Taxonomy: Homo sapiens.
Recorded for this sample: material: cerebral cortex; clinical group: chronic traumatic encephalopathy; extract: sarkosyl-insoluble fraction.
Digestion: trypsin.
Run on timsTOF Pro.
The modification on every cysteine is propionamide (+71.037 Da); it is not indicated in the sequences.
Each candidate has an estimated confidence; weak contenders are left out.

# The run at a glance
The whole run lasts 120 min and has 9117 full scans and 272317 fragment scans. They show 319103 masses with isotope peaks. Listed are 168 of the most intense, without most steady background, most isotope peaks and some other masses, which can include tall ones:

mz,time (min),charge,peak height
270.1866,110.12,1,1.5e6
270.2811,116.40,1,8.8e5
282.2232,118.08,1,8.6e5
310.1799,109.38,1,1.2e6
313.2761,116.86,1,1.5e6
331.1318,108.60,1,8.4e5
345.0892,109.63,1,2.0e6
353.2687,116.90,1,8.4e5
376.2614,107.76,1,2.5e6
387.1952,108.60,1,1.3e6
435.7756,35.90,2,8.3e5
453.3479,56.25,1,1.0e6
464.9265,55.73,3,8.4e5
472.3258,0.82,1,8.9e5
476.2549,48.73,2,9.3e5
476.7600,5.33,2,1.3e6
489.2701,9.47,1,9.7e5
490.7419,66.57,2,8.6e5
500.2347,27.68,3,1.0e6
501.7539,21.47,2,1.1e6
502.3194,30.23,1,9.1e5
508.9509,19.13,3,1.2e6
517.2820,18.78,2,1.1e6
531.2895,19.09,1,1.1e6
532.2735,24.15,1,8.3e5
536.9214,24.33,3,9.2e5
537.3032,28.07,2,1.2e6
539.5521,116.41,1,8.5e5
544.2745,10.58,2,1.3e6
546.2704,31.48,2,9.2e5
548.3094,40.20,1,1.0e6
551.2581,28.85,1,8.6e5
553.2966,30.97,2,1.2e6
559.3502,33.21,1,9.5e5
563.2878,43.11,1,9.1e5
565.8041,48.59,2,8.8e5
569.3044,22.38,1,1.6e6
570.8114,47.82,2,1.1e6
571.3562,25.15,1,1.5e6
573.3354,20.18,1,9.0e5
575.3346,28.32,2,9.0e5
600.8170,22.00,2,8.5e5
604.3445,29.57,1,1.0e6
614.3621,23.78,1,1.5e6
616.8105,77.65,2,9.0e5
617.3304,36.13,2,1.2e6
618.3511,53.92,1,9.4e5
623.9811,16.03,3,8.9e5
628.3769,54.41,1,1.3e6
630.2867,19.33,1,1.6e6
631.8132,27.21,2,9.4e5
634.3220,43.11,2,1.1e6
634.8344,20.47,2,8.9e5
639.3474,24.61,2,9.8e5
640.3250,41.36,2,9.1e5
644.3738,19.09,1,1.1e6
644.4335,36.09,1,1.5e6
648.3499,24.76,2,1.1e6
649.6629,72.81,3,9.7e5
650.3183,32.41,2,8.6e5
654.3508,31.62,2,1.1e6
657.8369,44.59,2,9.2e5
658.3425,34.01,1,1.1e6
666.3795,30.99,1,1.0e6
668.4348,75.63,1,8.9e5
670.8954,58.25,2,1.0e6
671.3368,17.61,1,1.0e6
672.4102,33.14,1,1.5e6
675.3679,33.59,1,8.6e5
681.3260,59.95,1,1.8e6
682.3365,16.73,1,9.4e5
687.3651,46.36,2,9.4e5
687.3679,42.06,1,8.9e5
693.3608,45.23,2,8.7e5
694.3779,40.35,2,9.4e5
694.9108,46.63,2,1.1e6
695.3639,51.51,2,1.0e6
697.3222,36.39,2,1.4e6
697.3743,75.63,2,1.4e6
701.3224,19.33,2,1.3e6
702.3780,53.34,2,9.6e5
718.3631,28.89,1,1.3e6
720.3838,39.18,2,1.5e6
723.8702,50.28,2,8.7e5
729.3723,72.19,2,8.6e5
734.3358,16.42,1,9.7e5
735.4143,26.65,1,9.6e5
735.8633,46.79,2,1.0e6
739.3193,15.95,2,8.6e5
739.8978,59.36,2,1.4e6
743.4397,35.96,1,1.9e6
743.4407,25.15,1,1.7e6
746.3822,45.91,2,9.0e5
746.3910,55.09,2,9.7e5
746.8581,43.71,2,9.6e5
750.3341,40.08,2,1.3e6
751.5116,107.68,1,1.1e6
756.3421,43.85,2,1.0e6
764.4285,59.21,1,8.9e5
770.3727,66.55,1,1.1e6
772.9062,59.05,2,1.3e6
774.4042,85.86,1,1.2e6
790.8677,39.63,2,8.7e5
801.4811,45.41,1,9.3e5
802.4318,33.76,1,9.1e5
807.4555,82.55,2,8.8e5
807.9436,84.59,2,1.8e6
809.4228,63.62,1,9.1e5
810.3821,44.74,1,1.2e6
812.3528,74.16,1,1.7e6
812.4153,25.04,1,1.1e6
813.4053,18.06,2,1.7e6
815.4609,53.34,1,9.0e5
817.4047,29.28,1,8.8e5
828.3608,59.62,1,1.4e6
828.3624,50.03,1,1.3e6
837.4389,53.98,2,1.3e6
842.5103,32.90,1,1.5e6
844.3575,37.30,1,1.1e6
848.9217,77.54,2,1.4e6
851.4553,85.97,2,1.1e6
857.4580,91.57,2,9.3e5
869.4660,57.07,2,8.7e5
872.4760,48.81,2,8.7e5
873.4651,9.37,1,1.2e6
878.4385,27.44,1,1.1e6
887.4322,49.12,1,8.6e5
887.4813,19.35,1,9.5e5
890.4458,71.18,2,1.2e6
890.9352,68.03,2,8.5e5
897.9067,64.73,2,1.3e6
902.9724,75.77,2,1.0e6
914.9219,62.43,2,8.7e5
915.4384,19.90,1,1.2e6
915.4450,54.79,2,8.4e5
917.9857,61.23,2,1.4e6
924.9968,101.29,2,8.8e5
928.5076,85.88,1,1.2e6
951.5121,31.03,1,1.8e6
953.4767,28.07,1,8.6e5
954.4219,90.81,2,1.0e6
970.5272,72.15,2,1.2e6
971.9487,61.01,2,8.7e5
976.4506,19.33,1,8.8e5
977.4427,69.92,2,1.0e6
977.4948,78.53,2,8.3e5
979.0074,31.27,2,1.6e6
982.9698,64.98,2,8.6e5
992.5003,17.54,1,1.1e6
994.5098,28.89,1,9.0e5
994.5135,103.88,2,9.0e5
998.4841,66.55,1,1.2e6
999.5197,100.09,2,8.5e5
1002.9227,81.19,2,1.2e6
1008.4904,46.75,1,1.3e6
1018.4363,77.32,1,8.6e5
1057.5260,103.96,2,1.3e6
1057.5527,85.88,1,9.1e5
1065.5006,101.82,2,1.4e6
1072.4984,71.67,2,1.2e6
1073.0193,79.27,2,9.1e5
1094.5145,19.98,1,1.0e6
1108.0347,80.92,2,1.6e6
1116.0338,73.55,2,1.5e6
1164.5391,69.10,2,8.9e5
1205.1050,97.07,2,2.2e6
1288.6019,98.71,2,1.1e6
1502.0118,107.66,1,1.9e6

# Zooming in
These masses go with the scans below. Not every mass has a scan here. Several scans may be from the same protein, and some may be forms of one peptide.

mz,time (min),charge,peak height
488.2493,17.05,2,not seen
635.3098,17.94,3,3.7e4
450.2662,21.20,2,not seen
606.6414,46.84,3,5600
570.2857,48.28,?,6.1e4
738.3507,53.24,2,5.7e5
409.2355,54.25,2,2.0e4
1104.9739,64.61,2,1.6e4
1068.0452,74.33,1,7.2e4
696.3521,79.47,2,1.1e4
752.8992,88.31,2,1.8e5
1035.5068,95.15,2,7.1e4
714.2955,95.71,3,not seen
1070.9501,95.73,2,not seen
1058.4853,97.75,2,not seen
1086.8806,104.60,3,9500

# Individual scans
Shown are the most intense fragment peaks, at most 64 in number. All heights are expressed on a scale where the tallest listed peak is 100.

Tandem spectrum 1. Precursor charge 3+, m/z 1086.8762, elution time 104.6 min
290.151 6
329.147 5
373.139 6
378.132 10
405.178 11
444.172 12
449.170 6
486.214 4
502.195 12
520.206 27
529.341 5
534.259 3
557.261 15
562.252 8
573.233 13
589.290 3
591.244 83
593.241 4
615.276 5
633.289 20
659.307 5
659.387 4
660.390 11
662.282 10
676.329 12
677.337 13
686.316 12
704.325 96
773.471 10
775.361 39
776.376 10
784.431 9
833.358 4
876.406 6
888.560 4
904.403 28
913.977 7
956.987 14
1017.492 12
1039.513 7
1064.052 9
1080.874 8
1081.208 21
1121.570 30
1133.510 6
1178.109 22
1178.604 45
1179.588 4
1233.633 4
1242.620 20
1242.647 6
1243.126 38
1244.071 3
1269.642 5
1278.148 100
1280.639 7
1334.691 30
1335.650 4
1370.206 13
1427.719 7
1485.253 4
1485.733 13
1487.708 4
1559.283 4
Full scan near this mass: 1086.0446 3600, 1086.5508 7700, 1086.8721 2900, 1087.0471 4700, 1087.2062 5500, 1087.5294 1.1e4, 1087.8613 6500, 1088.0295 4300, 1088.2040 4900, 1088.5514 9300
Fragment annotation:
m/z 1278.148: y22^2
m/z 704.325: b7
m/z 591.244: b6
m/z 1178.604: y20^2+i
m/z 775.361: b8
m/z 1243.126: y21^2+i
m/z 1121.570: y19^2
m/z 1334.691: y23^2
m/z 904.403: b9
m/z 520.206: b5
m/z 1178.109: y20^2
m/z 1081.208: parent-NH3^3
m/z 1242.620: y21^2
m/z 956.987: y16^2
m/z 573.233: b6-H2O
m/z 1370.206: y24^2
m/z 502.195: b5-H2O
m/z 686.316: b7-H2O
m/z 676.329: a7
m/z 1017.492: b10
m/z 405.178: b4
m/z 660.390: y5
m/z 773.471: y6
m/z 378.132: int FDD
m/z 1064.052: y18^2
m/z 784.431: y13^2
m/z 1080.874: parent-H2O^3
m/z 1427.719: y25^2
m/z 1039.513: y27^3
m/z 449.170: int AFDD
m/z 290.151: b3
m/z 876.406: a9
m/z 1269.642: y22-NH3^2
m/z 529.341: y4
m/z 1233.633: y21-H2O^2
m/z 1485.253: y26^2
m/z 659.387: y11^2
First choice: AAFDDAIAELDTLSEESYKDSTLIMQLLR
Confidence in the match: 0.99
From: 14-3-3 protein epsilon (YWHAE, P62258)

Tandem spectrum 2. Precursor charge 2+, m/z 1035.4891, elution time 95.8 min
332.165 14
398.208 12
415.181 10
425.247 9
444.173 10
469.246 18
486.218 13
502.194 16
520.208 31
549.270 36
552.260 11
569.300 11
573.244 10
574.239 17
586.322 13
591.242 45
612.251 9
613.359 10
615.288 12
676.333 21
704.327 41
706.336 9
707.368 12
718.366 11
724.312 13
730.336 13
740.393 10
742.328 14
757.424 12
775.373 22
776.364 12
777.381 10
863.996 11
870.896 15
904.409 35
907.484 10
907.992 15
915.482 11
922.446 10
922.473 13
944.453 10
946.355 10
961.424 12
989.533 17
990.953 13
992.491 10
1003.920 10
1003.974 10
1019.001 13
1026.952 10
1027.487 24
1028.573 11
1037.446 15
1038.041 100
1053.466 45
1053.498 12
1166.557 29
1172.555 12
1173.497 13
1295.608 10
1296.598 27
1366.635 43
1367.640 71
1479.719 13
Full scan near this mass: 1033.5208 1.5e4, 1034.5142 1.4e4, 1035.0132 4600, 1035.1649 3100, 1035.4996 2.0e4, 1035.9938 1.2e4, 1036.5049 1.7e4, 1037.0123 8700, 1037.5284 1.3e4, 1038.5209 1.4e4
Fragment annotation:
m/z 1367.640: y12+i
m/z 591.242: b6
m/z 1053.466: y9
m/z 1366.635: y12
m/z 704.327: b7
m/z 904.409: b9
m/z 520.208: b5
m/z 1166.557: y10
m/z 775.373: b8
m/z 676.333: a7
m/z 502.194: b5-H2O
m/z 742.328: y6
m/z 1479.719: y13
m/z 990.953: y18-H2O^2
m/z 724.312: y6-H2O
m/z 1026.952: parent-NH3^2
m/z 1295.608: y11
m/z 415.181: int DDAI
First choice: AAFDDAIAELDT[Dehydrated]LSEESYK
Confidence in the match: 0.15
Alternative assignments: AAFDDAIAELD[Dehydrated]TLSEESYK (confidence 0.10)
These differ only in where the modification sits.
From: 14-3-3 protein epsilon (YWHAE, P62258), if the peptide is right

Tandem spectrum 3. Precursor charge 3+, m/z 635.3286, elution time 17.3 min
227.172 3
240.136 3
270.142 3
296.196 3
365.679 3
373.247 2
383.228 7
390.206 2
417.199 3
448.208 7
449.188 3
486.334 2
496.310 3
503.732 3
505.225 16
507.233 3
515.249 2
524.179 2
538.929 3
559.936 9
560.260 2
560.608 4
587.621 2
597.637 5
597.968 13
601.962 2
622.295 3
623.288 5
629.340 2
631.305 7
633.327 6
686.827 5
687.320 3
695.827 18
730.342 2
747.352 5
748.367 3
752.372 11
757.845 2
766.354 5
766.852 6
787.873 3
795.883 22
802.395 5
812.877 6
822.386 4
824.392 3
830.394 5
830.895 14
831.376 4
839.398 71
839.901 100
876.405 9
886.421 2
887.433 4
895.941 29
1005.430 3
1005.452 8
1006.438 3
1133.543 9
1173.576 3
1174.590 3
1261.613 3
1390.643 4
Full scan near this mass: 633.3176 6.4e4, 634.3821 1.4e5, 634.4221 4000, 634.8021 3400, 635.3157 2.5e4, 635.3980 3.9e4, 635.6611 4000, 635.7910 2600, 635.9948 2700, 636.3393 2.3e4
Fragment annotation:
m/z 839.901: y15^2+i
m/z 839.398: y15^2
m/z 895.941: y16^2
m/z 795.883: y14^2
m/z 695.827: y12^2
m/z 505.225: y5
m/z 830.895: y15-NH3^2
m/z 752.372: y13^2
m/z 559.936: y15^3
m/z 876.405: y8
m/z 1133.543: y10
m/z 1005.452: y9
m/z 448.208: y4
m/z 631.305: y11^2
m/z 383.228: b4-H2O
m/z 633.327: y6
m/z 830.394: y15-H2O^2
m/z 686.827: y12-H2O^2
m/z 1390.643: y12
m/z 887.433: y16-NH3^2
m/z 496.310: b5-H2O
m/z 417.199: int SSIE
m/z 1261.613: y11
m/z 296.196: b3-H2O
m/z 687.320: y12-NH3^2
m/z 622.295: y11-H2O^2
m/z 227.172: b2
m/z 515.249: int EQKE
m/z 730.342: y7-NH3
First choice: IISSIEQKEENKGGEDK
Confidence in the match: 0.99
From: 14-3-3 protein epsilon (YWHAE, P62258)

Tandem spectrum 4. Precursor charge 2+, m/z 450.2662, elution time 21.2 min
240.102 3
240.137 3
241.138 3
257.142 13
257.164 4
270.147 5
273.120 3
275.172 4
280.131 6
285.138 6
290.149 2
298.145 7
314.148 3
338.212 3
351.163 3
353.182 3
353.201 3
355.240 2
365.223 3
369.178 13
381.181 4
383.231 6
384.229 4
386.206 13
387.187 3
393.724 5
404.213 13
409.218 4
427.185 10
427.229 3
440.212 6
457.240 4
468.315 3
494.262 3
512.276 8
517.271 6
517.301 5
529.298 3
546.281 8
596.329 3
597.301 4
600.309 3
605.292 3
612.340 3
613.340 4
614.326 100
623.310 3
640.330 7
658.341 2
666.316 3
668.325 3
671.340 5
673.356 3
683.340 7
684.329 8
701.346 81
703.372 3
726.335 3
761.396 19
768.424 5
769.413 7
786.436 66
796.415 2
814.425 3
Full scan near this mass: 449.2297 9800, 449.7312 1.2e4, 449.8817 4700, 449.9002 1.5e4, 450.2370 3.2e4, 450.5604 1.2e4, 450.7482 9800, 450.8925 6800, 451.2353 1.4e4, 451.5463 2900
Fragment annotation:
m/z 786.436: y7
m/z 386.206: y3-H2O
m/z 404.213: y3
m/z 769.413: y7-NH3
m/z 383.231: b4
m/z 517.301: y4
m/z 270.147: int IS[Dehydrated]S
m/z 768.424: y7-H2O
m/z 393.724: y7^2
m/z 257.164: y2-H2O
m/z 275.172: y2
m/z 673.356: y6
m/z 365.223: b4-H2O
m/z 387.187: y3-NH3
First choice: IIS[Dehydrated]SIEQK
Confidence in the match: 0.45
Alternative assignments: IISS[Dehydrated]IEQK (confidence 0.40)
These differ only in where the modification sits.
From: 14-3-3 protein epsilon (YWHAE, P62258)

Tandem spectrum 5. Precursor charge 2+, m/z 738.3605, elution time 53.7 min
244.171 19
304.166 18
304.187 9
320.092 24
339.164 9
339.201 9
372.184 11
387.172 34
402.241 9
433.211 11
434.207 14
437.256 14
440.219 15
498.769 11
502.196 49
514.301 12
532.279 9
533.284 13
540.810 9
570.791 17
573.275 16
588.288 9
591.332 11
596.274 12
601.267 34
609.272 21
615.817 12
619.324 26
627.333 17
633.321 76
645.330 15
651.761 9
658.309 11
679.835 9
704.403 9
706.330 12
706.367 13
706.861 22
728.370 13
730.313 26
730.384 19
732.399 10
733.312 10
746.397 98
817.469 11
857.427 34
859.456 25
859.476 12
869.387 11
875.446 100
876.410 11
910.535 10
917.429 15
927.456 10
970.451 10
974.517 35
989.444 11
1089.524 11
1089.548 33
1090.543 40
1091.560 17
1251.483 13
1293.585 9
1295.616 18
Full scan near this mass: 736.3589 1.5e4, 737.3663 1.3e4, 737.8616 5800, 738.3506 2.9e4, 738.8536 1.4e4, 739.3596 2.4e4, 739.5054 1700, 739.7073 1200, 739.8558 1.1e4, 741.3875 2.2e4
Fragment annotation:
m/z 875.446: y7
m/z 746.397: y6
m/z 633.321: y5
m/z 502.196: b5
m/z 1090.543: y9+i
m/z 974.517: y8
m/z 601.267: b6
m/z 387.172: b4
m/z 857.427: y7-H2O
m/z 1089.548: y9
m/z 730.313: b7
m/z 304.166: y2
m/z 573.275: a6
m/z 433.211: y3
m/z 532.279: y4
First choice: [Formyl]-VAGMDVELTVEER
Confidence in the match: 0.90
From: 14-3-3 protein epsilon (YWHAE, P62258)

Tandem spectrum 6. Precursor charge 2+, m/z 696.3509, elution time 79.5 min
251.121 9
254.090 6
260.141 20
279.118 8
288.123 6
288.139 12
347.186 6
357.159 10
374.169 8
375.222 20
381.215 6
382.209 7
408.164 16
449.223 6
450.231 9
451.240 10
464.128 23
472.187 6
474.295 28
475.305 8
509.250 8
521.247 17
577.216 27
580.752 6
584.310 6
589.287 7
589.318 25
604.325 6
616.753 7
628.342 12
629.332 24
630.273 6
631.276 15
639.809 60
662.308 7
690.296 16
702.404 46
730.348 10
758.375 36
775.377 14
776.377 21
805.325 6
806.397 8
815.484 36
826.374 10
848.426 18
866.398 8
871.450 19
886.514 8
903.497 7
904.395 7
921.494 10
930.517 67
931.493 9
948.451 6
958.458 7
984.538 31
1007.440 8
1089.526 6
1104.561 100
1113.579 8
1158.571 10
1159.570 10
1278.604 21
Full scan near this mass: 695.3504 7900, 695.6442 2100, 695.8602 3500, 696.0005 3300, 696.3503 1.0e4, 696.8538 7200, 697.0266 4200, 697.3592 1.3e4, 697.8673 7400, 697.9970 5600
Fragment annotation:
m/z 1104.561: y9
m/z 930.517: y8
m/z 639.809: y10^2
m/z 702.404: y6
m/z 815.484: y7
m/z 474.295: y4
m/z 577.216: b4
m/z 589.318: y5
m/z 464.128: int CCD
m/z 1278.604: y10
m/z 260.141: a2
m/z 375.222: y3
m/z 690.296: b5
m/z 288.139: b2
First choice: ICCDILDVLDK
Confidence in the match: 0.99
From: 14-3-3 protein epsilon (YWHAE, P62258)

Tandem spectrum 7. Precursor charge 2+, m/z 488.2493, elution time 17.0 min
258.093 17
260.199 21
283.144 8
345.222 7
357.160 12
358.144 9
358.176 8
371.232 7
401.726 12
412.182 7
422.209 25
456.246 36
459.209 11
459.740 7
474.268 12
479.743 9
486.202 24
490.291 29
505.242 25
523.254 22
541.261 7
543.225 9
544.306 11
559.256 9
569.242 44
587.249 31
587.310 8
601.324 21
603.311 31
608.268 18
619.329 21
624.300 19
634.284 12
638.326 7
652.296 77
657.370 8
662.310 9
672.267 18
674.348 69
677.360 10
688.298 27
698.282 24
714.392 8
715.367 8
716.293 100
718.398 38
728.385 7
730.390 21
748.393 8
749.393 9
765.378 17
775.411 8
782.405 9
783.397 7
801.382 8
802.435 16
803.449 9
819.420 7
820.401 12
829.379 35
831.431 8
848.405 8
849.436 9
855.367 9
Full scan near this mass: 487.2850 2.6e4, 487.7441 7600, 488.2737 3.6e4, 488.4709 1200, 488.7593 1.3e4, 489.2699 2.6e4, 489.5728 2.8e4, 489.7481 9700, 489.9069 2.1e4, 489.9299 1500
Fragment annotation: none
First choice: unidentified

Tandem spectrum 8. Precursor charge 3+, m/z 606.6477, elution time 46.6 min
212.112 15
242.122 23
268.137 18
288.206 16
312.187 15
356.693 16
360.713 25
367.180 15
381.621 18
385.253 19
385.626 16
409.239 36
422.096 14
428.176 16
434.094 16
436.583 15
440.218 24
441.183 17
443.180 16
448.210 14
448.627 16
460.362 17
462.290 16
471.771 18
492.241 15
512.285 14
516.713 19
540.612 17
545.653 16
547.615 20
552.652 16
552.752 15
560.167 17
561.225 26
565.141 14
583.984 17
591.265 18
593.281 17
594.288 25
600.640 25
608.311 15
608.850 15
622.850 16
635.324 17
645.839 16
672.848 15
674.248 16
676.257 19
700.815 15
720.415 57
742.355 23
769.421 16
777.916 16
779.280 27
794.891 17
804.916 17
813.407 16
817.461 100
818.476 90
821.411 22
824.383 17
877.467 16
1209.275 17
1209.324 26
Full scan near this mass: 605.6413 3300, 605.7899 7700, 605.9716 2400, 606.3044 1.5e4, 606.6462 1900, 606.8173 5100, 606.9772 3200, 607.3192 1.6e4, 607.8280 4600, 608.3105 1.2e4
Fragment annotation:
m/z 817.461: y7
m/z 720.415: y6
m/z 409.239: y7^2
m/z 600.640: parent-H2O^3
m/z 360.713: y6^2
m/z 594.288: b7-CH4SO
m/z 440.218: b5
m/z 385.253: y3
m/z 824.383: b9-CH4SO
m/z 288.206: y2
m/z 813.407: b16-H2O^2
m/z 645.839: y11-NH3^2
m/z 312.187: y5^2
First choice: AAS[Dehydrated]DIAM[Oxidation]TELPPTHPIR
Confidence in the match: 0.10
Alternative assignments: AASD[Dehydrated]IAM[Oxidation]TELPPTHPIR (confidence 0.10); AASDIAM[Oxidation]T[Dehydrated]ELPPTHPIR (confidence 0.10); AASDIAM[Oxidation]TE[Dehydrated]LPPTHPIR (confidence 0.05)
These differ only in where the modification sits.
From: 14-3-3 protein epsilon (YWHAE, P62258), if the peptide is right

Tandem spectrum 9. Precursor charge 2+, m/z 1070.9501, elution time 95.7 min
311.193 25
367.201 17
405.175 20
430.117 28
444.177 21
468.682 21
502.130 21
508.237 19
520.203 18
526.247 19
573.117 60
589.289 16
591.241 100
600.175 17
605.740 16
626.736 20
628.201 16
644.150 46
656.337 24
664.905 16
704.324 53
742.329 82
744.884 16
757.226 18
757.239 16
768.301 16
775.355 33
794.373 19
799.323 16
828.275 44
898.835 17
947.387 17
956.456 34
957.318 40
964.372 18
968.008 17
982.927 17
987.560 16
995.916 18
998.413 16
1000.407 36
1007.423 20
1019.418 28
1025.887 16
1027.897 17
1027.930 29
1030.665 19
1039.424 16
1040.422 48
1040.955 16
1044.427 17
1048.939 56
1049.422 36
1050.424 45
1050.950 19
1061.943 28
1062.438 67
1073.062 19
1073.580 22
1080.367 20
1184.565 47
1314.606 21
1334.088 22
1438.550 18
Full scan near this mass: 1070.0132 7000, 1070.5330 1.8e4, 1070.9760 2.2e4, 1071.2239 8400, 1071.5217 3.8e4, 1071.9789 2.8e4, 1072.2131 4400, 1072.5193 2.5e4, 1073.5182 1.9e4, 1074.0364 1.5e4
Fragment annotation:
m/z 742.329: y6
m/z 1062.438: parent-NH3^2
m/z 573.117: b5
m/z 1184.565: y10
m/z 644.150: b6
m/z 828.275: b8
m/z 957.318: b9
m/z 956.456: y8
m/z 1061.943: parent-H2O^2
m/z 405.175: b4
m/z 508.237: y4-H2O
m/z 526.247: y4
m/z 757.239: b7
First choice: AAFDDAIAELDTLSEESYK and an iron(III) ion in place of three protons (+52.911 Da), position not fixed by the fragments
Confidence in the match: 0.90
From: 14-3-3 protein epsilon (YWHAE, P62258)

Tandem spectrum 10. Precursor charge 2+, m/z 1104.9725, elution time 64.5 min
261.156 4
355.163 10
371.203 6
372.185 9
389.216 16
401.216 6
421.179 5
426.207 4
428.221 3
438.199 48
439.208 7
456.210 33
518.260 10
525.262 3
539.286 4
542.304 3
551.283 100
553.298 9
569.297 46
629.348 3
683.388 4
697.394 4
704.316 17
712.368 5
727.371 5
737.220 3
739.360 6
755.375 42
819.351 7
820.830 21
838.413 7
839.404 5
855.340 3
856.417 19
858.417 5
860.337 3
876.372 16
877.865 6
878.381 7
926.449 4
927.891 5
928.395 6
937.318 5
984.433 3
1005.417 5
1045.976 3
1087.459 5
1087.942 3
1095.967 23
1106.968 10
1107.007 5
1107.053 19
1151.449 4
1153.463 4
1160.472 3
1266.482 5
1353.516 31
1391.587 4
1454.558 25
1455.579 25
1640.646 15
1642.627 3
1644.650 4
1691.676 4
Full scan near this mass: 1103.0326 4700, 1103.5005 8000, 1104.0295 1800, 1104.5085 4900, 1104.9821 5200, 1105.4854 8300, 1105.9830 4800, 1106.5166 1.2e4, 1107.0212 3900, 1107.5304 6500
Fragment annotation: none
First choice: unidentified

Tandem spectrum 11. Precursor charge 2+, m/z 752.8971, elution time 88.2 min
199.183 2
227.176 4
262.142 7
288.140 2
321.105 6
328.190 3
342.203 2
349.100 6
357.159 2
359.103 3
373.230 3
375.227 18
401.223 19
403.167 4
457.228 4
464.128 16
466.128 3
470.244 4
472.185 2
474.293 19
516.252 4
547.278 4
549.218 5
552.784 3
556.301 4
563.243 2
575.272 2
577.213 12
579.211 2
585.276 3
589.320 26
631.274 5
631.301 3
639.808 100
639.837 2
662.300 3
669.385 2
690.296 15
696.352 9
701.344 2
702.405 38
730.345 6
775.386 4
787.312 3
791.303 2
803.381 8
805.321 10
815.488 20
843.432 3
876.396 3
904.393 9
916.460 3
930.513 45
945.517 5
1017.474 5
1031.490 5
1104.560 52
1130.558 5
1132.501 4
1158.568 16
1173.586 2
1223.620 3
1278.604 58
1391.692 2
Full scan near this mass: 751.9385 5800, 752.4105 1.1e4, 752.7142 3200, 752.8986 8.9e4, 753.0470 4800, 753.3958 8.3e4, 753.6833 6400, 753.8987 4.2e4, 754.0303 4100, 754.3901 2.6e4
Compared with scan 6, this peptide measures about 113.09 Da heavier. The peaks in common include scan 6's y4, y5, y6, y7, y8, y9, y10 and y10^2. Shifted by that mass: that scan's b2 to 401.223 (b3 here), b4 to 690.296 (b5 here), b5 to 803.381 (b6 here).
Fragment annotation:
m/z 639.808: y10^2
m/z 1278.604: y10
m/z 1104.560: y9
m/z 930.513: y8
m/z 702.405: y6
m/z 589.320: y5
m/z 815.488: y7
m/z 401.223: b3
m/z 474.293: y4
m/z 375.227: y3
m/z 464.128: int CCD
m/z 690.296: b5
m/z 577.213: int ICCD
m/z 696.352: y11^2
m/z 803.381: b6
m/z 262.142: y2
m/z 349.100: int CC
m/z 321.105: int CC-CO
m/z 1031.490: b8
m/z 1130.558: b9
m/z 403.167: int CDI
m/z 457.228: int DILD
m/z 516.252: int CDIL
m/z 775.386: a6
m/z 547.278: a4
m/z 227.176: b2
m/z 631.301: y10-NH3^2
m/z 328.190: int LDV
m/z 916.460: b7
m/z 662.300: a5
m/z 373.230: a3
m/z 552.784: y9^2
m/z 288.140: int IC
m/z 1391.692: y11
m/z 575.272: b4
m/z 342.203: int DIL
m/z 199.183: a2
First choice: LICCDILDVLDK
Confidence in the match: 0.99
From: 14-3-3 protein epsilon (YWHAE, P62258)

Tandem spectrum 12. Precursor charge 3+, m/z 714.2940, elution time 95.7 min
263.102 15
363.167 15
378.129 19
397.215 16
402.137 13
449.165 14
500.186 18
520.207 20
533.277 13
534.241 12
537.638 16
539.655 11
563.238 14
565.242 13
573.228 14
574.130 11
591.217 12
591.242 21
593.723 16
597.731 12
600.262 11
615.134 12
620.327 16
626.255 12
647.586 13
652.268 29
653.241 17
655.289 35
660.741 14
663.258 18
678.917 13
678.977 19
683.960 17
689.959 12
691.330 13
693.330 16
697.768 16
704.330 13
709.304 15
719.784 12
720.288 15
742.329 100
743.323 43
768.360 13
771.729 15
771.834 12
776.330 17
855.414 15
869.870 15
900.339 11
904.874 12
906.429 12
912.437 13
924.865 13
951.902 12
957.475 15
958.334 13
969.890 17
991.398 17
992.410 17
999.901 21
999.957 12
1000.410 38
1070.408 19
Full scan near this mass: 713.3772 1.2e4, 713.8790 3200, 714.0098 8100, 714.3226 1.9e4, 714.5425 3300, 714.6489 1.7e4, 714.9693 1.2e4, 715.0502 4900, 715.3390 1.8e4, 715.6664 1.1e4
Relative to scan 1, this peptide measures about 1117.75 Da lighter. Shared peaks include that scan's b5, b6 and b7.
Fragment annotation:
m/z 742.329: y6
m/z 1000.410: y17^2+i
m/z 655.289: y5
m/z 999.901: y17^2
m/z 591.242: b6
m/z 520.207: b5
m/z 1070.408: b10
m/z 378.129: int FDD
m/z 991.398: y17-NH3^2
m/z 397.215: y3
m/z 855.414: y7
m/z 573.228: b6-H2O
m/z 704.330: b7
First choice: AAFDDAIAELDTLSEESYK and an iron(III) ion in place of three protons (+52.911 Da), position not fixed by the fragments
Confidence in the match: 0.90
From: 14-3-3 protein epsilon (YWHAE, P62258)

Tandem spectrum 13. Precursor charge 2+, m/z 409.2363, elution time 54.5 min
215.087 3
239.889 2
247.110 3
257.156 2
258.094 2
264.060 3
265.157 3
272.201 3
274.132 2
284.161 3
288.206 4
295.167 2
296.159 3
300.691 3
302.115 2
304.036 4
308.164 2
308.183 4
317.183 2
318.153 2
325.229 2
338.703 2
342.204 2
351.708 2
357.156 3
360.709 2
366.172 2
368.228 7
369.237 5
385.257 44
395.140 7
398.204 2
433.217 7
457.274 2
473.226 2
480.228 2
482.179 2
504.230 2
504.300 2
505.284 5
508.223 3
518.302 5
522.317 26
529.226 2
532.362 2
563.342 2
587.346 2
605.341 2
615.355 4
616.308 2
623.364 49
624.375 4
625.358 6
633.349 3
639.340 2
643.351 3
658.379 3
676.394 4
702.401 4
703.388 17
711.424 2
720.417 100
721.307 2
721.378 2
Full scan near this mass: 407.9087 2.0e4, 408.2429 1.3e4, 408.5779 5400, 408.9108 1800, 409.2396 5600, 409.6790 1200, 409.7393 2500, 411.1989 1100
Fragment annotation:
m/z 720.417: y6
m/z 623.364: y5
m/z 385.257: y3
m/z 522.317: y4
m/z 703.388: y6-NH3
m/z 433.217: b4
m/z 368.228: y3-NH3
m/z 505.284: y4-NH3
m/z 702.401: y6-H2O
m/z 288.206: y2
m/z 643.351: b6
m/z 296.159: b3
m/z 351.708: y6-H2O^2
m/z 605.341: y5-H2O
m/z 360.709: y6^2
First choice: PPTHPIR
Confidence in the match: 0.99
From: 14-3-3 protein epsilon (YWHAE, P62258)

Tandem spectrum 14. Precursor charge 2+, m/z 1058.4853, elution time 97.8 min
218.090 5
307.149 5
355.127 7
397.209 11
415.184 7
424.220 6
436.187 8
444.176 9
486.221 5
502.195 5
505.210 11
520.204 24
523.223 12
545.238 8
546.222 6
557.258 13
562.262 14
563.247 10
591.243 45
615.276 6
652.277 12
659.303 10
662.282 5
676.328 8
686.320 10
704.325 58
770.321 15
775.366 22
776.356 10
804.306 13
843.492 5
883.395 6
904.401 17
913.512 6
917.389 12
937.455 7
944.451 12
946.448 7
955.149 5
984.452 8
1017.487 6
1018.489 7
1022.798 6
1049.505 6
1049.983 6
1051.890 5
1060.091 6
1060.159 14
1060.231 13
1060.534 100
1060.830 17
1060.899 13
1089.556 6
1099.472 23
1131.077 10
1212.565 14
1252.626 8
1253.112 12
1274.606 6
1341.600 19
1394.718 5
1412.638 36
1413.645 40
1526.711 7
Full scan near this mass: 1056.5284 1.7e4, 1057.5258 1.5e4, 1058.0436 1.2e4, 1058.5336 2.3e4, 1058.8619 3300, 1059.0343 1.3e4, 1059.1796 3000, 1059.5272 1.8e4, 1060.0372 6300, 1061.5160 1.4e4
Against scan 12, this peptide measures about 24.90 Da lighter. Recurring here: scan 12's b5, b6, b7 and y3.
Fragment annotation:
m/z 704.325: b7
m/z 591.243: b6
m/z 1413.645: y12+i
m/z 1412.638: y12
m/z 520.204: b5
m/z 1099.472: y9
m/z 775.366: b8
m/z 1341.600: y11
m/z 904.401: b9
m/z 770.321: y6
m/z 1212.565: y10
m/z 397.209: y3
m/z 563.247: a6
m/z 686.320: b7-H2O
m/z 676.328: a7
m/z 984.452: y8
m/z 1018.489: b10+i
m/z 415.184: int DDAI
m/z 1049.983: parent-NH3^2
m/z 883.395: y7
m/z 1017.487: b10
m/z 502.195: b5-H2O
First choice: AAFDDAIAELDTLS[Formyl]EESYK
Confidence in the match: 0.80
From: 14-3-3 protein epsilon (YWHAE, P62258), if the peptide is right

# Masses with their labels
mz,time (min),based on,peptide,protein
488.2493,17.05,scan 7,unlabelled,-
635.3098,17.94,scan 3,IISSIEQKEENKGGEDK,YWHAE
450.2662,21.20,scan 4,IIS[Dehydrated]SIEQK (site uncertain),YWHAE
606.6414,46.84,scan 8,AAS[Dehydrated]DIAM[Oxidation]TELPPTHPIR (only a guess),"YWHAE, if the peptide is right"
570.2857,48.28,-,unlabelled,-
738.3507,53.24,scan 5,[Formyl]-VAGMDVELTVEER,YWHAE
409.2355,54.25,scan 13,PPTHPIR,YWHAE
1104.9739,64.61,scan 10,unlabelled,-
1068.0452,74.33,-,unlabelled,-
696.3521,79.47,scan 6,ICCDILDVLDK,YWHAE
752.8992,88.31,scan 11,LICCDILDVLDK,YWHAE
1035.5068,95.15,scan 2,AAFDDAIAELDT[Dehydrated]LSEESYK (only a guess),"YWHAE, if the peptide is right"
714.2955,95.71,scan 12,"AAFDDAIAELDTLSEESYK and an iron(III) ion in place of three protons (+52.911 Da), position not fixed by the fragments",YWHAE
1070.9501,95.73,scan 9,AAFDDAIAELDTLSEESYK with an iron(III) ion in place of three protons (+52.911 Da); the site is not settled,YWHAE
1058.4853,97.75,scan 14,AAFDDAIAELDTLS[Formyl]EESYK (uncertain),"YWHAE, if the peptide is right"
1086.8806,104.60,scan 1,AAFDDAIAELDTLSEESYKDSTLIMQLLR,YWHAE

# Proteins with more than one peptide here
- Scans 1, 3, 4, 5, 6, 9, 11, 12 and 13: 8 peptides of 14-3-3 protein epsilon (YWHAE, P62258). These scans cover residues 30-42, 62-78, 95-106, 164-170 and 197-225 of its 255 residues. Scans 2, 8 and 14 may belong here too.